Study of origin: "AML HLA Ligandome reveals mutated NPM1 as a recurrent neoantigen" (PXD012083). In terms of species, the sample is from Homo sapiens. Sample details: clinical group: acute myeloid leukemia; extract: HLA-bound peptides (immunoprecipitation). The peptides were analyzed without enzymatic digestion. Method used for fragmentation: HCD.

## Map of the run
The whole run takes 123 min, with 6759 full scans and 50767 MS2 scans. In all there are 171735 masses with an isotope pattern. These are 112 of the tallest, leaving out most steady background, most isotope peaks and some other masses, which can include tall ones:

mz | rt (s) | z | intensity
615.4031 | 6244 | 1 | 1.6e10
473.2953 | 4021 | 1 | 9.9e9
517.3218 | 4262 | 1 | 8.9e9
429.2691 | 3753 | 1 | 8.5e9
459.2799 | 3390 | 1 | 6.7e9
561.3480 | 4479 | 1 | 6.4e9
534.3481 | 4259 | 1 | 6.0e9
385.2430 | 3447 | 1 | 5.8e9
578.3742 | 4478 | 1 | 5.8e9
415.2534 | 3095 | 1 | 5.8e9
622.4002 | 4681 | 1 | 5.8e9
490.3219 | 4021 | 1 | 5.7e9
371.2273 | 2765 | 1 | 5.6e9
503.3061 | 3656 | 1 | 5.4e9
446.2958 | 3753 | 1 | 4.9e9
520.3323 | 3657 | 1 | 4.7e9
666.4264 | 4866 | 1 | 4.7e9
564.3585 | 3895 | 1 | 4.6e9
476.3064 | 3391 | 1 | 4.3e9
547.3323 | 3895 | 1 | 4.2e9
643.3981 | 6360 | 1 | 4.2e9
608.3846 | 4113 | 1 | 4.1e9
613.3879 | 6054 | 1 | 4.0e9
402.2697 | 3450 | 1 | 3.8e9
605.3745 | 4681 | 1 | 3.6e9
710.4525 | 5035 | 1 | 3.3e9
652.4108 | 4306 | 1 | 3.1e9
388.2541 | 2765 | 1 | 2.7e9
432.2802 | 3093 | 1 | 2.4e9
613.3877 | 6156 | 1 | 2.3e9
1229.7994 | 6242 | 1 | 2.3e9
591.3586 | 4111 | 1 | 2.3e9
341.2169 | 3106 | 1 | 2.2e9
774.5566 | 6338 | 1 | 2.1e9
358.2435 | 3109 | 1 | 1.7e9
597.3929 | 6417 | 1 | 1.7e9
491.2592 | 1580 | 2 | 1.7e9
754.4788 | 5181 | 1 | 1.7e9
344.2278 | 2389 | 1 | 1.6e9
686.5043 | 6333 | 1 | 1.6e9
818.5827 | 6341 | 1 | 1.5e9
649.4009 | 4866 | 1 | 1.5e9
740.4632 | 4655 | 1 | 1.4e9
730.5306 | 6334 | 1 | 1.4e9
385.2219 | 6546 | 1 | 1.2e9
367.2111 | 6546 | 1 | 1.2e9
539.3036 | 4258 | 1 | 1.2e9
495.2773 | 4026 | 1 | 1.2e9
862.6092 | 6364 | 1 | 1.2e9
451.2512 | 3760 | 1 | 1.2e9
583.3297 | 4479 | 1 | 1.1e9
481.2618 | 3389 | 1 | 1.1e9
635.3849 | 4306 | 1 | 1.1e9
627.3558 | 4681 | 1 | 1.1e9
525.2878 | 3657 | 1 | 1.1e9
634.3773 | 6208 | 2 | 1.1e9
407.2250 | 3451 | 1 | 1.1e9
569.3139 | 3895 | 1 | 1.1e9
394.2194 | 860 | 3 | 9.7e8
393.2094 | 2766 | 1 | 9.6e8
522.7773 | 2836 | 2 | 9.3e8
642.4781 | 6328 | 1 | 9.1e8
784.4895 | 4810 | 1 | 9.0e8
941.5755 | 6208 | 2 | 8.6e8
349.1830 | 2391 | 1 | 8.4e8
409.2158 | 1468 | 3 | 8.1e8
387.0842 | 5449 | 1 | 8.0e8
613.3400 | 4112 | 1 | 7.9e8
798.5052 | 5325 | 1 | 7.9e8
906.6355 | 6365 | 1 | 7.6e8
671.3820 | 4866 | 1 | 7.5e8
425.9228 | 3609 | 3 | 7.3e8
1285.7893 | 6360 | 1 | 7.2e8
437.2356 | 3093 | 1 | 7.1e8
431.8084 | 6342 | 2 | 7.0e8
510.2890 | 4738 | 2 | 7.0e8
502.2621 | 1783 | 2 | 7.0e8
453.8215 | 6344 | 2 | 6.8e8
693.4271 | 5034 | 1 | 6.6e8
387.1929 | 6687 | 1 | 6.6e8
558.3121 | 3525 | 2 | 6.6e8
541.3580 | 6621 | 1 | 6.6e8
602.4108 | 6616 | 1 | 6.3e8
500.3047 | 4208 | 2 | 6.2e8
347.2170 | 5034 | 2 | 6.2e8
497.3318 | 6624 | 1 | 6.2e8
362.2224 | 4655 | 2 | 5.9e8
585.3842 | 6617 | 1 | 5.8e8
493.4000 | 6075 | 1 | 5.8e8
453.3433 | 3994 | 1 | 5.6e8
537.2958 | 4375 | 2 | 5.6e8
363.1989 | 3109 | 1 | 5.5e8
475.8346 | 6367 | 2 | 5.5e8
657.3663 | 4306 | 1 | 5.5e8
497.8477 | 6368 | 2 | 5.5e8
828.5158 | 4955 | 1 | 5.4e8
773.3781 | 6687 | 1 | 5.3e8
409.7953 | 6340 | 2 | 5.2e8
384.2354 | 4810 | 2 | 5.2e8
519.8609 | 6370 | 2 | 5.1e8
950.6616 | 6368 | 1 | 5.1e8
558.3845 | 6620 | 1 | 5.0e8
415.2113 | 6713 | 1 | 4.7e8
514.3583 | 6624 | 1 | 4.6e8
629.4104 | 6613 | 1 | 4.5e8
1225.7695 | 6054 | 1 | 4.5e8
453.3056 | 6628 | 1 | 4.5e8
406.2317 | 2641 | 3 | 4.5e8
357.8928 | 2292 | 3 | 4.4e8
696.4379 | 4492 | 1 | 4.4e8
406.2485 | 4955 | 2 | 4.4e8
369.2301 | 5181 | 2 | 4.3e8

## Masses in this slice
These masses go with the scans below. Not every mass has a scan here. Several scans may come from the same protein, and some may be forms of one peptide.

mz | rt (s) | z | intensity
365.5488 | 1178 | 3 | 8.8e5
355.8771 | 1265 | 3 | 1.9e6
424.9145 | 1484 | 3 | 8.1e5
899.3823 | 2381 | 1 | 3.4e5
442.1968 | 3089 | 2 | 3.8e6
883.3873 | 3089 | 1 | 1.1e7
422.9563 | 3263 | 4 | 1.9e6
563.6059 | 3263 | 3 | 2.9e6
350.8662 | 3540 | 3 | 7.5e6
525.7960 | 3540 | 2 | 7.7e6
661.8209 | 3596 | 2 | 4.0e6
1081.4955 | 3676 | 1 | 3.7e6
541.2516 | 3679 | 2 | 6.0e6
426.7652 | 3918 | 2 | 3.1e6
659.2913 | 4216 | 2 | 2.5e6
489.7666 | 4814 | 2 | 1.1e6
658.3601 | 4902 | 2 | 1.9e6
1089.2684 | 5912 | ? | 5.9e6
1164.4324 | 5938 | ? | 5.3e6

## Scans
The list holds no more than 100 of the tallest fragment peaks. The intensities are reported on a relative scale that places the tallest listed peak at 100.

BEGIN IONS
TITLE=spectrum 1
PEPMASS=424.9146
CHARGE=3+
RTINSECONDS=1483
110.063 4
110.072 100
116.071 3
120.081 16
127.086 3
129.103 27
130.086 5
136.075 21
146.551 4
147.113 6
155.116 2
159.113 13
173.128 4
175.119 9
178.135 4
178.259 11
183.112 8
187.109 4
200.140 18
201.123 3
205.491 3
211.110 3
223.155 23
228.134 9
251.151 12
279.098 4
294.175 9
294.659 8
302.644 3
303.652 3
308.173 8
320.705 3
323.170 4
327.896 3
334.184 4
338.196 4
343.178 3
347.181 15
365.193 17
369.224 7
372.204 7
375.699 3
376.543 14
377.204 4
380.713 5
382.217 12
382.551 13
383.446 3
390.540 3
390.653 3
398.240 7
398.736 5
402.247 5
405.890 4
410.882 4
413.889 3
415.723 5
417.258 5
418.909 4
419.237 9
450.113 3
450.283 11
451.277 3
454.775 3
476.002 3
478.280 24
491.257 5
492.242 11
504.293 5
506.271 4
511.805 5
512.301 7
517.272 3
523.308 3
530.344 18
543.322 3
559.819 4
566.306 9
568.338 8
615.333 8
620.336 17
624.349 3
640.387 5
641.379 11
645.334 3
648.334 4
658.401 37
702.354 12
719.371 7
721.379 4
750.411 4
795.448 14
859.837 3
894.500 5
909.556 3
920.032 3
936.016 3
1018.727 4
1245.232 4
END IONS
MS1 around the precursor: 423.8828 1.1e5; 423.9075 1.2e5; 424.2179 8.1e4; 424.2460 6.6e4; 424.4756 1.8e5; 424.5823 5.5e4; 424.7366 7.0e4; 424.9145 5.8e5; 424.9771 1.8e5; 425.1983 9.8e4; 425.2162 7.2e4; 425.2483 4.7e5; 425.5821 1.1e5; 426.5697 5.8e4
Annotation: y1 (147.113) | y3 (417.258) | y4 (530.344) | y5 (658.401) | y6 (795.448) | y6++ (398.240) | y7++ (454.775) | y8++ (511.805) | y9++ (568.338) | b2 (251.151) | b3 (365.193) | b4 (478.280) | b5 (615.333) | b5++ (308.173) | b6++ (372.204) | y1-H2O (129.103) | y1-NH3 (130.086) | y5-NH3 (641.379) | y9-NH3++ (559.819) | b3-H2O (347.181) | a2 (223.155) | a4 (450.283) | prec-H2O+++ (418.909) | prec-NH3+++ (419.237) | int. IN-CO (200.140) | int. IN (228.134) | Imm-H (110.072)
Plausible peptides:
* HINIHQLRNK [99%]

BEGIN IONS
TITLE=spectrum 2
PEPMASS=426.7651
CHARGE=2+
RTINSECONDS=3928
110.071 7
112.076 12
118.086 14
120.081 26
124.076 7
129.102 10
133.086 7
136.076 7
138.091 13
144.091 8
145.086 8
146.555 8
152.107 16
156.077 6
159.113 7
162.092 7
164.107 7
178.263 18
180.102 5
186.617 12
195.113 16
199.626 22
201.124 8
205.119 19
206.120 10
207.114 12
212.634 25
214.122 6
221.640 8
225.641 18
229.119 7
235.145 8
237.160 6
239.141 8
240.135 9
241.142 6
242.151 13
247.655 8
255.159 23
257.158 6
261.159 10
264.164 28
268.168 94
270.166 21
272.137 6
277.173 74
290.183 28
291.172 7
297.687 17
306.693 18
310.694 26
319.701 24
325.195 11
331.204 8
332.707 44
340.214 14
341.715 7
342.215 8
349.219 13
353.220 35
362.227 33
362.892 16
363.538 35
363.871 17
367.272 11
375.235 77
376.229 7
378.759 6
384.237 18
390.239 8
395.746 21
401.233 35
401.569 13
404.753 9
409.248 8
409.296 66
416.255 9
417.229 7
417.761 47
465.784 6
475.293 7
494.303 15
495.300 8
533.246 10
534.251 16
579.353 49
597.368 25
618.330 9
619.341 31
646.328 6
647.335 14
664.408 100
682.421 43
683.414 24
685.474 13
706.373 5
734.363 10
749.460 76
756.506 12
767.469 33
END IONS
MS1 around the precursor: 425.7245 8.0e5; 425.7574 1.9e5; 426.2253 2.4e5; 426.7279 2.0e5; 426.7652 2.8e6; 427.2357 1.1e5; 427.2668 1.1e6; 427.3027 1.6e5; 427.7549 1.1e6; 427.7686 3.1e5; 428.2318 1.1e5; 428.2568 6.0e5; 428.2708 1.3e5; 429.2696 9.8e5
Annotation: none made
Plausible peptides: unidentified

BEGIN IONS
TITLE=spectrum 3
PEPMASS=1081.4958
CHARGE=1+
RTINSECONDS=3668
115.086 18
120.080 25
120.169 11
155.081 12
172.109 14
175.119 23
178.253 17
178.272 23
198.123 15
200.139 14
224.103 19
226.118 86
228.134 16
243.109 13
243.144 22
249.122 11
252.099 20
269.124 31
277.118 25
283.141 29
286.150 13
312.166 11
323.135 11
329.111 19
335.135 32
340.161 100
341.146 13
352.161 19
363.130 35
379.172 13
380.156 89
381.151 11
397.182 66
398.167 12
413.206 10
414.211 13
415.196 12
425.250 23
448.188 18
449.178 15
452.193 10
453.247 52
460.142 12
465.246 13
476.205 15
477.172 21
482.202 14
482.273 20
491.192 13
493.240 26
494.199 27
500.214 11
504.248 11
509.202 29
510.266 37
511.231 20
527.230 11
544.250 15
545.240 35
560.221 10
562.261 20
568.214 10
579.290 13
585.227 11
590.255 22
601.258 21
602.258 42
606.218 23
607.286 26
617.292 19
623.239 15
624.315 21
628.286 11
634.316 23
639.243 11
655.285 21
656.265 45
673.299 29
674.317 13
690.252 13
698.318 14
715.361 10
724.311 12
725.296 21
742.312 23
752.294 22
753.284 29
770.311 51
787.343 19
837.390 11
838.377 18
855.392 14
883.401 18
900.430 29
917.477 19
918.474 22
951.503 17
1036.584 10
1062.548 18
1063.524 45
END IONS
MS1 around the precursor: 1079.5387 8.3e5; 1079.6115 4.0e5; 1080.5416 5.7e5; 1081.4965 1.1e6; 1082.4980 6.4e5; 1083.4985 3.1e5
Annotation: y5 (634.316) | b2 (277.118) | b4 (448.188) | b5 (545.240) | b6 (673.299) | b7 (787.343) | b8 (900.430) | y5-NH3 (617.292) | y6-NH3 (674.317) | b5-H2O (527.230) | b6-H2O (655.285) | b6-NH3 (656.265) | b7-NH3 (770.311) | b8-NH3 (883.401) | a2 (249.122) | Imm-F (120.080)
Plausible peptides:
* FENGPQNIY [99%]

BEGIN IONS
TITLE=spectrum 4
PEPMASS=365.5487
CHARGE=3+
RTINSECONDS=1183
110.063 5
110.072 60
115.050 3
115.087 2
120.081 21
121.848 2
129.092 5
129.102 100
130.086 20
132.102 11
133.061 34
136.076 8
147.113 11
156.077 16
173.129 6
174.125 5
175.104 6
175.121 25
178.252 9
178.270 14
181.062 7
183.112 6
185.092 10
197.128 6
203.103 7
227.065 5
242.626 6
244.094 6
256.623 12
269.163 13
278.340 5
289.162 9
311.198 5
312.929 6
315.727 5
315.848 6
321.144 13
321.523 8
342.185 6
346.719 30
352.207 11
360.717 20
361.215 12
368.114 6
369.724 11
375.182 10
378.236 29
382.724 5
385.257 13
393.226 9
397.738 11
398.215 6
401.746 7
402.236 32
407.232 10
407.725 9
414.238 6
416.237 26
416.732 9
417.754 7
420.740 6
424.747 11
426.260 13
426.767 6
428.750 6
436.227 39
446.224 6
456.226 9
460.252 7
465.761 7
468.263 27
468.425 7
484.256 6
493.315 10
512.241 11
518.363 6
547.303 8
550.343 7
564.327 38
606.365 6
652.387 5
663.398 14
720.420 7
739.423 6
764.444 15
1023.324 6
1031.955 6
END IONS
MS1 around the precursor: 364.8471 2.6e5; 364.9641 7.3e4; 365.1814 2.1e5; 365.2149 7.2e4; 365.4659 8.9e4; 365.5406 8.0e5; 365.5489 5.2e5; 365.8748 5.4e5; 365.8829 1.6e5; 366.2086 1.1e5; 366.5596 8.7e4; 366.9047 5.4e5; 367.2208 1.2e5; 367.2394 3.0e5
Annotation: y1 (175.121) | y2 (289.162) | y3 (436.227) | y4 (564.327) | y5 (663.398) | y6 (764.444) | y6++ (382.724) | y4-NH3 (547.303) | b4-H2O (414.238) | Imm-F (120.081)
Plausible peptides:
* KTTTVKFNR [99%]

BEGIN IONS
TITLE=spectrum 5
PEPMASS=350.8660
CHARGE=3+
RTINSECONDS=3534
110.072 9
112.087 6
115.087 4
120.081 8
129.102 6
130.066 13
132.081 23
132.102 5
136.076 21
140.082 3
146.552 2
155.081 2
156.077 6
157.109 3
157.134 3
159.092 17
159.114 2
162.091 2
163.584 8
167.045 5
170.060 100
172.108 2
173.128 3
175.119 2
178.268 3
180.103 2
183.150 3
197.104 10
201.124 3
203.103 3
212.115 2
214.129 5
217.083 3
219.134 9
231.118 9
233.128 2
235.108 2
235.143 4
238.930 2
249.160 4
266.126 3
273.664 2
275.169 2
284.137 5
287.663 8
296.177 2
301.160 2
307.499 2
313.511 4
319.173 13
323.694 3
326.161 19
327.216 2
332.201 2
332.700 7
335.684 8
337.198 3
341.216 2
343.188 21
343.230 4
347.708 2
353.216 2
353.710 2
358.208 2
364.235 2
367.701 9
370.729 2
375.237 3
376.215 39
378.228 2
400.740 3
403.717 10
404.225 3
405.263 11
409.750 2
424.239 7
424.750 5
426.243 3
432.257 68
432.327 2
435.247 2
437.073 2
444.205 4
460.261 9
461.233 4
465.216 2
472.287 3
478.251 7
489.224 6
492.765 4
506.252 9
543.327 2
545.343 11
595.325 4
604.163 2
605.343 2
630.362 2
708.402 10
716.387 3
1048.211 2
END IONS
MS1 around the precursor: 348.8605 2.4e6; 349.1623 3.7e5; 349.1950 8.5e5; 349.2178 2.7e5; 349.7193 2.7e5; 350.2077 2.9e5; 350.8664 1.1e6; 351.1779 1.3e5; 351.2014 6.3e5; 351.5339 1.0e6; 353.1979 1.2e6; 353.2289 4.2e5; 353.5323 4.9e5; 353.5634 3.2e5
Annotation: y1 (132.102) | y2 (219.134) | y3 (375.237) | y4 (432.257) | y5 (545.343) | y6 (708.402) | b2 (343.188) | b3 (506.252) | y2-H2O (201.124) | y3-NH3 (358.208) | y7-NH3++ (424.239) | b2-NH3 (326.161) | b2-NH3++ (163.584) | b3-NH3 (489.224) | int. GRS (301.160) | int. IGR (327.216) | Imm-R-NH3 (112.087) | Imm-Y (136.076) | Imm-W (159.092)
Plausible peptides:
* WRYIGRSL [99%]

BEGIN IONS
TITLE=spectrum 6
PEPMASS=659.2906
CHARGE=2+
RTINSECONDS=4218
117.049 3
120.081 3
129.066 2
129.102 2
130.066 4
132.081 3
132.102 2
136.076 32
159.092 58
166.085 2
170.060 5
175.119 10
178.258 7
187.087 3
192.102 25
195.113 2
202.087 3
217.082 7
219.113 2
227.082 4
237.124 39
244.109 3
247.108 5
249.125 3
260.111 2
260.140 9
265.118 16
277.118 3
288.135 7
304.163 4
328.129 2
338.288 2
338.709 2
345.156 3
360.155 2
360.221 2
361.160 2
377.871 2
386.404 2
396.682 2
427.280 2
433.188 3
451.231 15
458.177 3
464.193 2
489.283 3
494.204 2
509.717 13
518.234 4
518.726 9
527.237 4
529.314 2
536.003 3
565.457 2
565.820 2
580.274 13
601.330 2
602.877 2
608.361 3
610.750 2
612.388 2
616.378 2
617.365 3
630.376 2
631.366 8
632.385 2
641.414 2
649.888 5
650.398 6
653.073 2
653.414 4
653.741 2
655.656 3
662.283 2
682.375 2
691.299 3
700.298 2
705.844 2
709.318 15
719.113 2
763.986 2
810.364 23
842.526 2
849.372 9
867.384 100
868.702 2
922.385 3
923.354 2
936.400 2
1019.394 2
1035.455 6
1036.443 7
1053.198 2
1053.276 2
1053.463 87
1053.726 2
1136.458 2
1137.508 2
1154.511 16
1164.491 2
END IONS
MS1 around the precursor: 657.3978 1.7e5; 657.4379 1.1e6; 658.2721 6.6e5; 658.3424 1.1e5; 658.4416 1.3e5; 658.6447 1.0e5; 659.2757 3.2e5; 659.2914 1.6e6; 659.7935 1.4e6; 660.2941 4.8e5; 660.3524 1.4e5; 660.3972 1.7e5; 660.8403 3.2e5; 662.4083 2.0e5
Annotation: y1 (175.119) | y2 (304.163) | y3 (451.231) | y4 (580.274) | y5 (709.318) | y6 (810.364) | y7 (867.384) | y8 (1053.463) | y8++ (527.237) | y9 (1154.511) | b2 (265.118) | y5-H2O (691.299) | y6-H2O++ (396.682) | y7-H2O (849.372) | y8-H2O (1035.455) | y8-NH3 (1036.443) | y8-H2O++ (518.234) | y8-NH3++ (518.726) | b2-H2O (247.108) | b3-H2O (433.188) | a2 (237.124) | int. WG (244.109) | int. EF-CO (249.125) | int. TW-CO (260.140) | int. EF (277.118) | int. TW (288.135) | int. TWG (345.156) | Imm-F (120.081) | Imm-Y (136.076) | Imm-W (159.092)
Plausible peptides:
* YTWGTEEFER [99%]

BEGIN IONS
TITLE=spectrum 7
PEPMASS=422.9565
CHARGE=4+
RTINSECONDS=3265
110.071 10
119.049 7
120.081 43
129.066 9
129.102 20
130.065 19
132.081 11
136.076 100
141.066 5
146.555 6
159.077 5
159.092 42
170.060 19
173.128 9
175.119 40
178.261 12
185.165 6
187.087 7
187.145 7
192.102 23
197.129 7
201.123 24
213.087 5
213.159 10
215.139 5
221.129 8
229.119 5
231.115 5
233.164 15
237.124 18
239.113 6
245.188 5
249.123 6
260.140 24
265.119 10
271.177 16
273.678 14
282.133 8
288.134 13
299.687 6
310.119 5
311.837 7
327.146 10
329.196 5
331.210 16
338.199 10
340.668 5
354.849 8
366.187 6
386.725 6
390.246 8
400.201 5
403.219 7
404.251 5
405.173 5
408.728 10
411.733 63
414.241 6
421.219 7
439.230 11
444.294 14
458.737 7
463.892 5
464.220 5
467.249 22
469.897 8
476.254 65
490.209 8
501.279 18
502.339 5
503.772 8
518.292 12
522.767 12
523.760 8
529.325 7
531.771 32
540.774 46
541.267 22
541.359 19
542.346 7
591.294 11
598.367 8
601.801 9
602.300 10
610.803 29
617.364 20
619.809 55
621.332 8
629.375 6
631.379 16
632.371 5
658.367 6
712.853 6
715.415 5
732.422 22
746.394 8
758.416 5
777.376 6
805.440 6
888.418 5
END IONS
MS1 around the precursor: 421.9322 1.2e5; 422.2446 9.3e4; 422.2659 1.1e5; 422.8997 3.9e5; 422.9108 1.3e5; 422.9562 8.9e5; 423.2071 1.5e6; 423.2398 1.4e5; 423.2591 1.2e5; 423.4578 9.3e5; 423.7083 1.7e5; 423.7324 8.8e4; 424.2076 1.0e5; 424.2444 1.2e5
Relative to scan 6, the neutral mass is about 371.23 Da heavier. The peaks in common include that scan's b2 and y1. Shifted by that mass, divided by the ion's charge: that scan's y8++ to 712.853 (y11++ here).
Annotation: y1 (175.119) | y3 (390.246) | y4++ (273.678) | y5++ (338.199) | y6++ (411.733) | y7++ (476.254) | y8++ (540.774) | y9++ (591.294) | y10++ (619.809) | y11++ (712.853) | b2 (265.119) | y4-NH3 (529.325) | y5-NH3 (658.367) | y5-H2O++ (329.196) | y6-NH3 (805.440) | y6-NH3++ (403.219) | y7-H2O++ (467.249) | y8-H2O++ (531.771) | y10-H2O++ (610.803) | b4-H2O (490.209) | a2 (237.124) | int. GT-H2O (141.066) | int. GT (159.077) | int. TW-CO (260.140) | int. TW (288.134) | int. ERSK (501.279) | Imm-F (120.081) | Imm-Y (136.076) | Imm-W (159.092)
Plausible peptides:
* YTWGTEEFERSKR [99%]

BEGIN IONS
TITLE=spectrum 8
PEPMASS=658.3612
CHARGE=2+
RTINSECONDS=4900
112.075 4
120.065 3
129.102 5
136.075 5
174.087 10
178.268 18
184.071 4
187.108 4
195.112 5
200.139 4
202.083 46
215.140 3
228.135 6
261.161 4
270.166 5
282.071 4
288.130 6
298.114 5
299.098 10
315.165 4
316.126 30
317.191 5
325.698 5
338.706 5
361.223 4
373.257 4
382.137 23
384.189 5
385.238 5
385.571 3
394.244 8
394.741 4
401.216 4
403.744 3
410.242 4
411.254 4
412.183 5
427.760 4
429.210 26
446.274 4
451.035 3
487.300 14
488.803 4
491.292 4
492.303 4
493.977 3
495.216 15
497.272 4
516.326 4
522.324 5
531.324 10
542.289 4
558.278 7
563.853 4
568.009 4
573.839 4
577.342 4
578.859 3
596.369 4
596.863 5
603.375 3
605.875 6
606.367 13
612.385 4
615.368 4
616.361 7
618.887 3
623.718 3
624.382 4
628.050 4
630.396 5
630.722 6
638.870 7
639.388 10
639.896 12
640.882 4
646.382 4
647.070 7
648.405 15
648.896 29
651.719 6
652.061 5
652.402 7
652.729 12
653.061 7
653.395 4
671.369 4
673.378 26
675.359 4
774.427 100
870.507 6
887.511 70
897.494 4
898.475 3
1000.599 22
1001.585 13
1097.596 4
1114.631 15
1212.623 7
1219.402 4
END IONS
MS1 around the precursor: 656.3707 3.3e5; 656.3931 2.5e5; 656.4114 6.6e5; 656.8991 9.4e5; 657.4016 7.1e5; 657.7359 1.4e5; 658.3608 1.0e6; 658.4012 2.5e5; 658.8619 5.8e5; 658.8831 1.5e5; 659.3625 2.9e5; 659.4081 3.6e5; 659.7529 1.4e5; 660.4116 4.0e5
Annotation: y3 (373.257) | y4 (487.300) | y5 (673.378) | y6 (774.427) | y7 (887.511) | y8 (1000.599) | y9 (1114.631) | b2 (202.083) | b3 (316.126) | b4 (429.210) | b5 (542.289) | b2-H2O (184.071) | b3-H2O (298.114) | b3-NH3 (299.098) | b4-NH3 (412.183) | a2 (174.087) | a3 (288.130) | a4 (401.216) | int. NL-CO (200.139) | int. IT (215.140) | int. NL (228.135) | int. SNL (315.165) | int. TWNR (558.278)
Plausible peptides:
* NSNLITWNRVV [99%]

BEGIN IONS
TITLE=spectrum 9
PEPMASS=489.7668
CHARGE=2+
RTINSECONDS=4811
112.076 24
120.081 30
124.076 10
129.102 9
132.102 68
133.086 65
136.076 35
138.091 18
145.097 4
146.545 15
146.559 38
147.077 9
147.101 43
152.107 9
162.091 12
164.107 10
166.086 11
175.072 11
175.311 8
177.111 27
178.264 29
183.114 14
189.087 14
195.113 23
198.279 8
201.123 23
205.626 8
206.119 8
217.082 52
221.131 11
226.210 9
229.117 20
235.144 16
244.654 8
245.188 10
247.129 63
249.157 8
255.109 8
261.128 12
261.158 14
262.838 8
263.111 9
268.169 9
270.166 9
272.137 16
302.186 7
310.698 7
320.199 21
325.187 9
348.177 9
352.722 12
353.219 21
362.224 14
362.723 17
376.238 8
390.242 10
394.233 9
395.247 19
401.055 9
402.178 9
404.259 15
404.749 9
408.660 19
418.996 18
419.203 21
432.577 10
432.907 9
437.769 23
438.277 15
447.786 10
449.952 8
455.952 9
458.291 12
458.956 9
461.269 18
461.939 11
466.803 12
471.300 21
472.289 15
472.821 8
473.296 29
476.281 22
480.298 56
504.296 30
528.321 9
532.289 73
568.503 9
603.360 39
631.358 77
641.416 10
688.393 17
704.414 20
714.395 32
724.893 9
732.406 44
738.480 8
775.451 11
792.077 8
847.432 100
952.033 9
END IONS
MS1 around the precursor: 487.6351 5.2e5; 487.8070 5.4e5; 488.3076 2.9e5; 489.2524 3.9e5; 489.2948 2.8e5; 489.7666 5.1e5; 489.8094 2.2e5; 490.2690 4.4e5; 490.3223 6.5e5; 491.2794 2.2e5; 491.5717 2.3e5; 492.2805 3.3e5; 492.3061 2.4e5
Annotation: y1 (132.102) | y2 (247.129) | y3 (348.177) | b2 (272.137) | b3 (419.203) | b4 (532.289) | b5 (631.358) | b6 (732.406) | b7 (847.432) | y2-H2O (229.117) | b2-NH3 (255.109) | b3-NH3 (402.178) | b6-H2O (714.395) | a4 (504.296) | a5 (603.360) | a6 (704.414) | Imm-F (120.081)
Plausible peptides:
* DRFIVTDL [99%]

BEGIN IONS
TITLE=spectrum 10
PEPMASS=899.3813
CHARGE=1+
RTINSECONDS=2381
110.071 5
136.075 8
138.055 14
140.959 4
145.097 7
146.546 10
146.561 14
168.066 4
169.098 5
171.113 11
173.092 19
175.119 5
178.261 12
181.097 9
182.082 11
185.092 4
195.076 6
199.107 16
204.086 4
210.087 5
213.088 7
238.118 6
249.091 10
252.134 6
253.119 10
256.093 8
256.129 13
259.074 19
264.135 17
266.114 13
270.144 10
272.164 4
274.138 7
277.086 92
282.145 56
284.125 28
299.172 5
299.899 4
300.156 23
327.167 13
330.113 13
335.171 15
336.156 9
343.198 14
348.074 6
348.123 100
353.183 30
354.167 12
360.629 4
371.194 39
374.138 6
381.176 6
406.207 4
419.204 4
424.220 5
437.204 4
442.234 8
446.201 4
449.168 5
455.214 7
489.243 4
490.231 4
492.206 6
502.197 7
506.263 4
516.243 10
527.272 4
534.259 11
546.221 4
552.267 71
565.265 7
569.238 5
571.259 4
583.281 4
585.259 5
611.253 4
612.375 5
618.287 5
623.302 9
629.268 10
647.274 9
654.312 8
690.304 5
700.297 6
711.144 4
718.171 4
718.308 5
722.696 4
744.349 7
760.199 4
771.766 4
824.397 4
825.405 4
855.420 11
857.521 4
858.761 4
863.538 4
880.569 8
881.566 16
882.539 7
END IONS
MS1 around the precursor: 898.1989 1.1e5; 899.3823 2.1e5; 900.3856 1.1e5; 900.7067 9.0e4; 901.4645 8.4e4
Annotation: y1 (182.082) | y2 (253.119) | y3 (354.167) | y4 (455.214) | y5 (552.267) | y6 (623.302) | b2 (277.086) | b3 (348.123) | b5 (546.221) | b6 (647.274) | b7 (718.308) | y3-H2O (336.156) | y4-H2O (437.204) | y5-H2O (534.259) | b2-CH4SO (213.088) | b3-CH4SO (284.125) | b4-CH4SO (381.176) | b6-H2O (629.268) | b7-CH4SO (654.312) | b7-H2O (700.297) | a2 (249.091) | int. APT-H2O (252.134) | int. TTA-H2O (256.129) | int. APT (270.144) | int. TTA (274.138) | int. PTT-H2O (282.145) | int. PTT (300.156) | int. APTT (371.194) | Imm-Y (136.075)
Plausible peptides:
* M(+15.99)EAPTTAY [99%]

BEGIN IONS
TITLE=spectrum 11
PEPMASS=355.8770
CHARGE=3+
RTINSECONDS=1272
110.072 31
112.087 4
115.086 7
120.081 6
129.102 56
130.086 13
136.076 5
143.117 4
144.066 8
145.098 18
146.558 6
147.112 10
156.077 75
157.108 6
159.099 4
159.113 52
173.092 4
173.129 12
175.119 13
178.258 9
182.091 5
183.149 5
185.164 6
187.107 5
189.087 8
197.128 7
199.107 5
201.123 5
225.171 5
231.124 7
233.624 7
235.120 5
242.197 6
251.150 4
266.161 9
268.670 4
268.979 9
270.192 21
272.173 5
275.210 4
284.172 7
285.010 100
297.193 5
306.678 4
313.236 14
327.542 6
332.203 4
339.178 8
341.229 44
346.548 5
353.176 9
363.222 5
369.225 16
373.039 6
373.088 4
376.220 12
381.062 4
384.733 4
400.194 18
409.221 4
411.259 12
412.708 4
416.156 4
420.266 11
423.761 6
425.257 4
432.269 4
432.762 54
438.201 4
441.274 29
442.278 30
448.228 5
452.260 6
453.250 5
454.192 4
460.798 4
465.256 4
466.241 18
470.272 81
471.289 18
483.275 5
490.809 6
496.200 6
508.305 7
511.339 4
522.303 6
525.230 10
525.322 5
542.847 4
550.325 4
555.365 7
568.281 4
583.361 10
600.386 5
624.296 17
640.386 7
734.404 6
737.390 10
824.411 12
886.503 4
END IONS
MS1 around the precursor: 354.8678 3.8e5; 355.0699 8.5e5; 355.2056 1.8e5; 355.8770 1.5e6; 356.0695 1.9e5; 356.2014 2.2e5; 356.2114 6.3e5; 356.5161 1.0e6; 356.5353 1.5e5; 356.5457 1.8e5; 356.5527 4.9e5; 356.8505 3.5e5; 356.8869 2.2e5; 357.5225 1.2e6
Annotation: y1 (156.077) | y2 (284.172) | y4 (483.275) | b2 (270.192) | b3 (341.229) | b4 (470.272) | b5 (583.361) | y2-H2O (266.161) | y4-H2O (465.256) | y4-NH3 (466.241) | y4-NH3++ (233.624) | b4-H2O (452.260) | b4-NH3 (453.250) | a2 (242.197) | a3 (313.236) | a4 (442.278) | a5 (555.365) | Imm-H (110.072) | Imm-R-NH3 (112.087)
Plausible peptides:
* RLAELQAKH [99%]

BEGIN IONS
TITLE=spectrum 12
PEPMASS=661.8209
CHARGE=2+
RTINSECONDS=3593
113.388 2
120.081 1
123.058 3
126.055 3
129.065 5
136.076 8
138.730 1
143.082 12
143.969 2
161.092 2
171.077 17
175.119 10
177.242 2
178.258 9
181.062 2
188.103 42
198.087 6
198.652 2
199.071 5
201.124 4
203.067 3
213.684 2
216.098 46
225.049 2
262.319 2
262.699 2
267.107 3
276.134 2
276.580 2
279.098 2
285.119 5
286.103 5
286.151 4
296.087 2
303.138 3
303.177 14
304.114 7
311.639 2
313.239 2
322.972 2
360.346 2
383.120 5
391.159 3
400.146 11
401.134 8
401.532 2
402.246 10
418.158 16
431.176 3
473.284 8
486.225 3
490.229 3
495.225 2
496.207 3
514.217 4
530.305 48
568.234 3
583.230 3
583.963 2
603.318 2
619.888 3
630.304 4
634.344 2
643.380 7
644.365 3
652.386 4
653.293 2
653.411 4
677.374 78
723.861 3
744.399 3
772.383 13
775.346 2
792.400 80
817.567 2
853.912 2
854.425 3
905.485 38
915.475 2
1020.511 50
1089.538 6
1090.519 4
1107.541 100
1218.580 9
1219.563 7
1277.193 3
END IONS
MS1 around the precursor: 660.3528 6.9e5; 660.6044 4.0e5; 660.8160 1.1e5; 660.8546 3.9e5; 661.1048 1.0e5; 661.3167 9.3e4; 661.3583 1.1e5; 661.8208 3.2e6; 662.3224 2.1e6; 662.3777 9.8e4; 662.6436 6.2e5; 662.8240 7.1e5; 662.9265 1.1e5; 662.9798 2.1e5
Annotation: y1 (175.119) | y2 (303.177) | y3 (402.246) | y4 (473.284) | y5 (530.305) | y6 (677.374) | y7 (792.400) | y8 (905.485) | y9 (1020.511) | y10 (1107.541) | b2 (216.098) | b4 (418.158) | y2-NH3 (286.151) | y10-H2O (1089.538) | y10-NH3 (1090.519) | b2-H2O (198.087) | b2-NH3 (199.071) | b3-H2O (285.119) | b3-NH3 (286.103) | b4-H2O (400.146) | b4-NH3 (401.134) | b5-NH3 (514.217) | a2 (188.103) | int. GA (129.065) | int. SD (203.067) | int. FGA (276.134) | int. TSD (304.114) | int. DFGA (391.159) | int. SDLD (431.176) | Imm-F (120.081)
Plausible peptides:
* NTSDLDFGAVQR [99%]

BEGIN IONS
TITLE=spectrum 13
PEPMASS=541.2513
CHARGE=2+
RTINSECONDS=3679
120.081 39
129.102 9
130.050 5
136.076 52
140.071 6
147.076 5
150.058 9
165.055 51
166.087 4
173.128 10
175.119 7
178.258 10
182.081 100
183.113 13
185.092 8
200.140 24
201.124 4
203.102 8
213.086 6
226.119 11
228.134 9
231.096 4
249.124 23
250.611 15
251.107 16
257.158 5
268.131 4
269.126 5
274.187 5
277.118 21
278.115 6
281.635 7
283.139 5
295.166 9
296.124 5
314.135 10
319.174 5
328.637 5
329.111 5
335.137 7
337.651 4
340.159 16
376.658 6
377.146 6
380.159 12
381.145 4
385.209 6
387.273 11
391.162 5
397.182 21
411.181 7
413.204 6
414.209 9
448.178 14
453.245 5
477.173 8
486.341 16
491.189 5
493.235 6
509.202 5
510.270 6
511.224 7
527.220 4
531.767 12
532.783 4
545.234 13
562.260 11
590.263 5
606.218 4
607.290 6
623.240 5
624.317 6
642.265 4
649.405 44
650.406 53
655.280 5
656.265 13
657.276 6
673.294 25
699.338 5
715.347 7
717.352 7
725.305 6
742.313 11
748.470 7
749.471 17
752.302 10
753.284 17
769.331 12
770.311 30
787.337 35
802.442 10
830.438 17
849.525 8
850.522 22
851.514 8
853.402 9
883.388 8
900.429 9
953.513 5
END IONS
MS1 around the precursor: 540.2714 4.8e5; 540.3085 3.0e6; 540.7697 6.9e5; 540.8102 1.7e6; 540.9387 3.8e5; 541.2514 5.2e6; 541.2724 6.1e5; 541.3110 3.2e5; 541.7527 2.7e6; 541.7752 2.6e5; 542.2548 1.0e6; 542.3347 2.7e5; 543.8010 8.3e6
The same neutral mass as scan 3, at another charge and at about the same time. The peaks in common include scan 3's b2, b4, b5, b6, b7 and b8.
Annotation: y1 (182.081) | y2 (295.166) | b2 (277.118) | b3 (391.162) | b4 (448.178) | b5 (545.234) | b6 (673.294) | b7 (787.337) | b8 (900.429) | b5-H2O (527.220) | b6-H2O (655.280) | b6-NH3 (656.265) | b7-H2O (769.331) | b7-NH3 (770.311) | b8-NH3 (883.388) | a2 (249.124) | int. NGP (269.126) | int. GPQ (283.139) | int. PQN (340.159) | int. NGPQ (397.182) | int. PQNI (453.245) | Imm-F (120.081) | Imm-Y (136.076)
Plausible peptides:
* FENGPQNIY [99%]
Further peaks fit a co-eluting peptide: ETTVYVIVR, 2+, precursor 540.31. Ions: y1 (175.119) | b2 (231.096) | y2 (274.187) | y3 (387.273) | y4 (486.341) | y5 (649.405) | y6 (748.470) | y7 (849.525)

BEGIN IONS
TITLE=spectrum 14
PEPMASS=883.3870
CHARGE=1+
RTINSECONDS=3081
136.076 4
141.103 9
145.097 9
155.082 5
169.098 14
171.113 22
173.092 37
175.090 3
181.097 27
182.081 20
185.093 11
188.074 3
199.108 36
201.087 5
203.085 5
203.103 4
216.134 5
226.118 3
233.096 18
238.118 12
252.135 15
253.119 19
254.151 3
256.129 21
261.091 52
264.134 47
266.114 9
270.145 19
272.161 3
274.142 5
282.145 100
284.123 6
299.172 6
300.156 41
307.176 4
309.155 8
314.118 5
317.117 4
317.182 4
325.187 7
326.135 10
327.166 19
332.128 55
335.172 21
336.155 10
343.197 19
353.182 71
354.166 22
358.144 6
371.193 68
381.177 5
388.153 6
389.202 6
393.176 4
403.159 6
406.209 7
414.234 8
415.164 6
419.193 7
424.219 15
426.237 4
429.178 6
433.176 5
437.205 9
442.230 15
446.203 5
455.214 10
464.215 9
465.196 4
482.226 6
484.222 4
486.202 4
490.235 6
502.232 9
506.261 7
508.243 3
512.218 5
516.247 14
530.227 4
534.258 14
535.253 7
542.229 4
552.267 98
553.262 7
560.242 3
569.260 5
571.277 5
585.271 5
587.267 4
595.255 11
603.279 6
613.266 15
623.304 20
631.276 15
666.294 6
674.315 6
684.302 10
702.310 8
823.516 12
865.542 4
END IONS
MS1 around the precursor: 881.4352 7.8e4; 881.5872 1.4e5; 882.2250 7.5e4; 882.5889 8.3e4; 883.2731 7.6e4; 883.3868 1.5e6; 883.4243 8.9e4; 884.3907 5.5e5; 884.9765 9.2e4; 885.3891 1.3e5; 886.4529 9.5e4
Against scan 10, this peptide measures about 15.99 Da lighter. Recurring here: scan 10's y1, y2, y3, y4, y5 and y6. Shifted by that mass: that scan's b2 to 261.091, b3 to 332.128, b5 to 530.227, b6 to 631.276, b7 to 702.310.
Annotation: y1 (182.081) | y2 (253.119) | y3 (354.166) | y4 (455.214) | y5 (552.267) | y6 (623.304) | b2 (261.091) | b3 (332.128) | b4 (429.178) | b5 (530.227) | b6 (631.276) | b7 (702.310) | y3-H2O (336.155) | y4-H2O (437.205) | y5-H2O (534.258) | b5-H2O (512.218) | b6-H2O (613.266) | b7-H2O (684.302) | a2 (233.096) | a5 (502.232) | a6 (603.279) | a7 (674.315) | int. APT-H2O (252.135) | int. TTA-H2O (256.129) | int. APT (270.145) | int. TTA (274.142) | int. PTT-H2O (282.145) | int. PTT (300.156) | int. APTT (371.193) | Imm-Y (136.076)
Plausible peptides:
* MEAPTTAY [99%]

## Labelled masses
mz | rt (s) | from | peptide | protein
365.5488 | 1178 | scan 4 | KTTTVKFNR | PDCD5
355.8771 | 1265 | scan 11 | RLAELQAKH | PDCD5
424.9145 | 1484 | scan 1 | HINIHQLRNK | HCLS1
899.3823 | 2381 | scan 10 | M(+15.99)EAPTTAY | HCLS1
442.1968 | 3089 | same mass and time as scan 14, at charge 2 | MEAPTTAY | HCLS1
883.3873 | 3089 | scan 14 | MEAPTTAY | HCLS1
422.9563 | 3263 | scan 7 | YTWGTEEFERSKR | UQCRQ
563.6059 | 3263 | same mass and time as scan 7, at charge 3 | YTWGTEEFERSKR | UQCRQ
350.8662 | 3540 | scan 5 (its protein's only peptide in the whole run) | WRYIGRSL | FNTA (rests on one peptide)
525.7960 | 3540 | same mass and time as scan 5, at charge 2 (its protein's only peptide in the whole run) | WRYIGRSL | FNTA (rests on one peptide)
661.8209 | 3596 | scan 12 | NTSDLDFGAVQR | PFAS
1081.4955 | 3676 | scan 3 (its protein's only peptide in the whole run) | FENGPQNIY | RNASEK (rests on one peptide)
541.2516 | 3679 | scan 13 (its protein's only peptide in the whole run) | FENGPQNIY | RNASEK (rests on one peptide)
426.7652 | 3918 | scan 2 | not assigned | -
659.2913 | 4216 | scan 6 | YTWGTEEFER | UQCRQ
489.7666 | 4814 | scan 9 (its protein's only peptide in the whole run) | DRFIVTDL | RC3H2 (rests on one peptide)
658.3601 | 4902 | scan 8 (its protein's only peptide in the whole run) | NSNLITWNRVV | TRIP13 (rests on one peptide)
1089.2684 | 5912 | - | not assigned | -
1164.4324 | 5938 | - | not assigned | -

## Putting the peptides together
- Scans 1, 10 and 14: 2 peptides of Hematopoietic lineage cell-specific protein (HCLS1, P14317). These scans cover residues 51-60 and 215-222 of its 486 residues.
- Scans 4 and 11: 2 peptides of Programmed cell death protein 5 (PDCD5, O14737). These scans cover residues 13-21 and 105-113 of its 125 residues.
- Scans 6 and 7: 2 peptides of Cytochrome b-c1 complex subunit 8 (UQCRQ, O14949). These scans cover residues 60-72 of its 82 residues.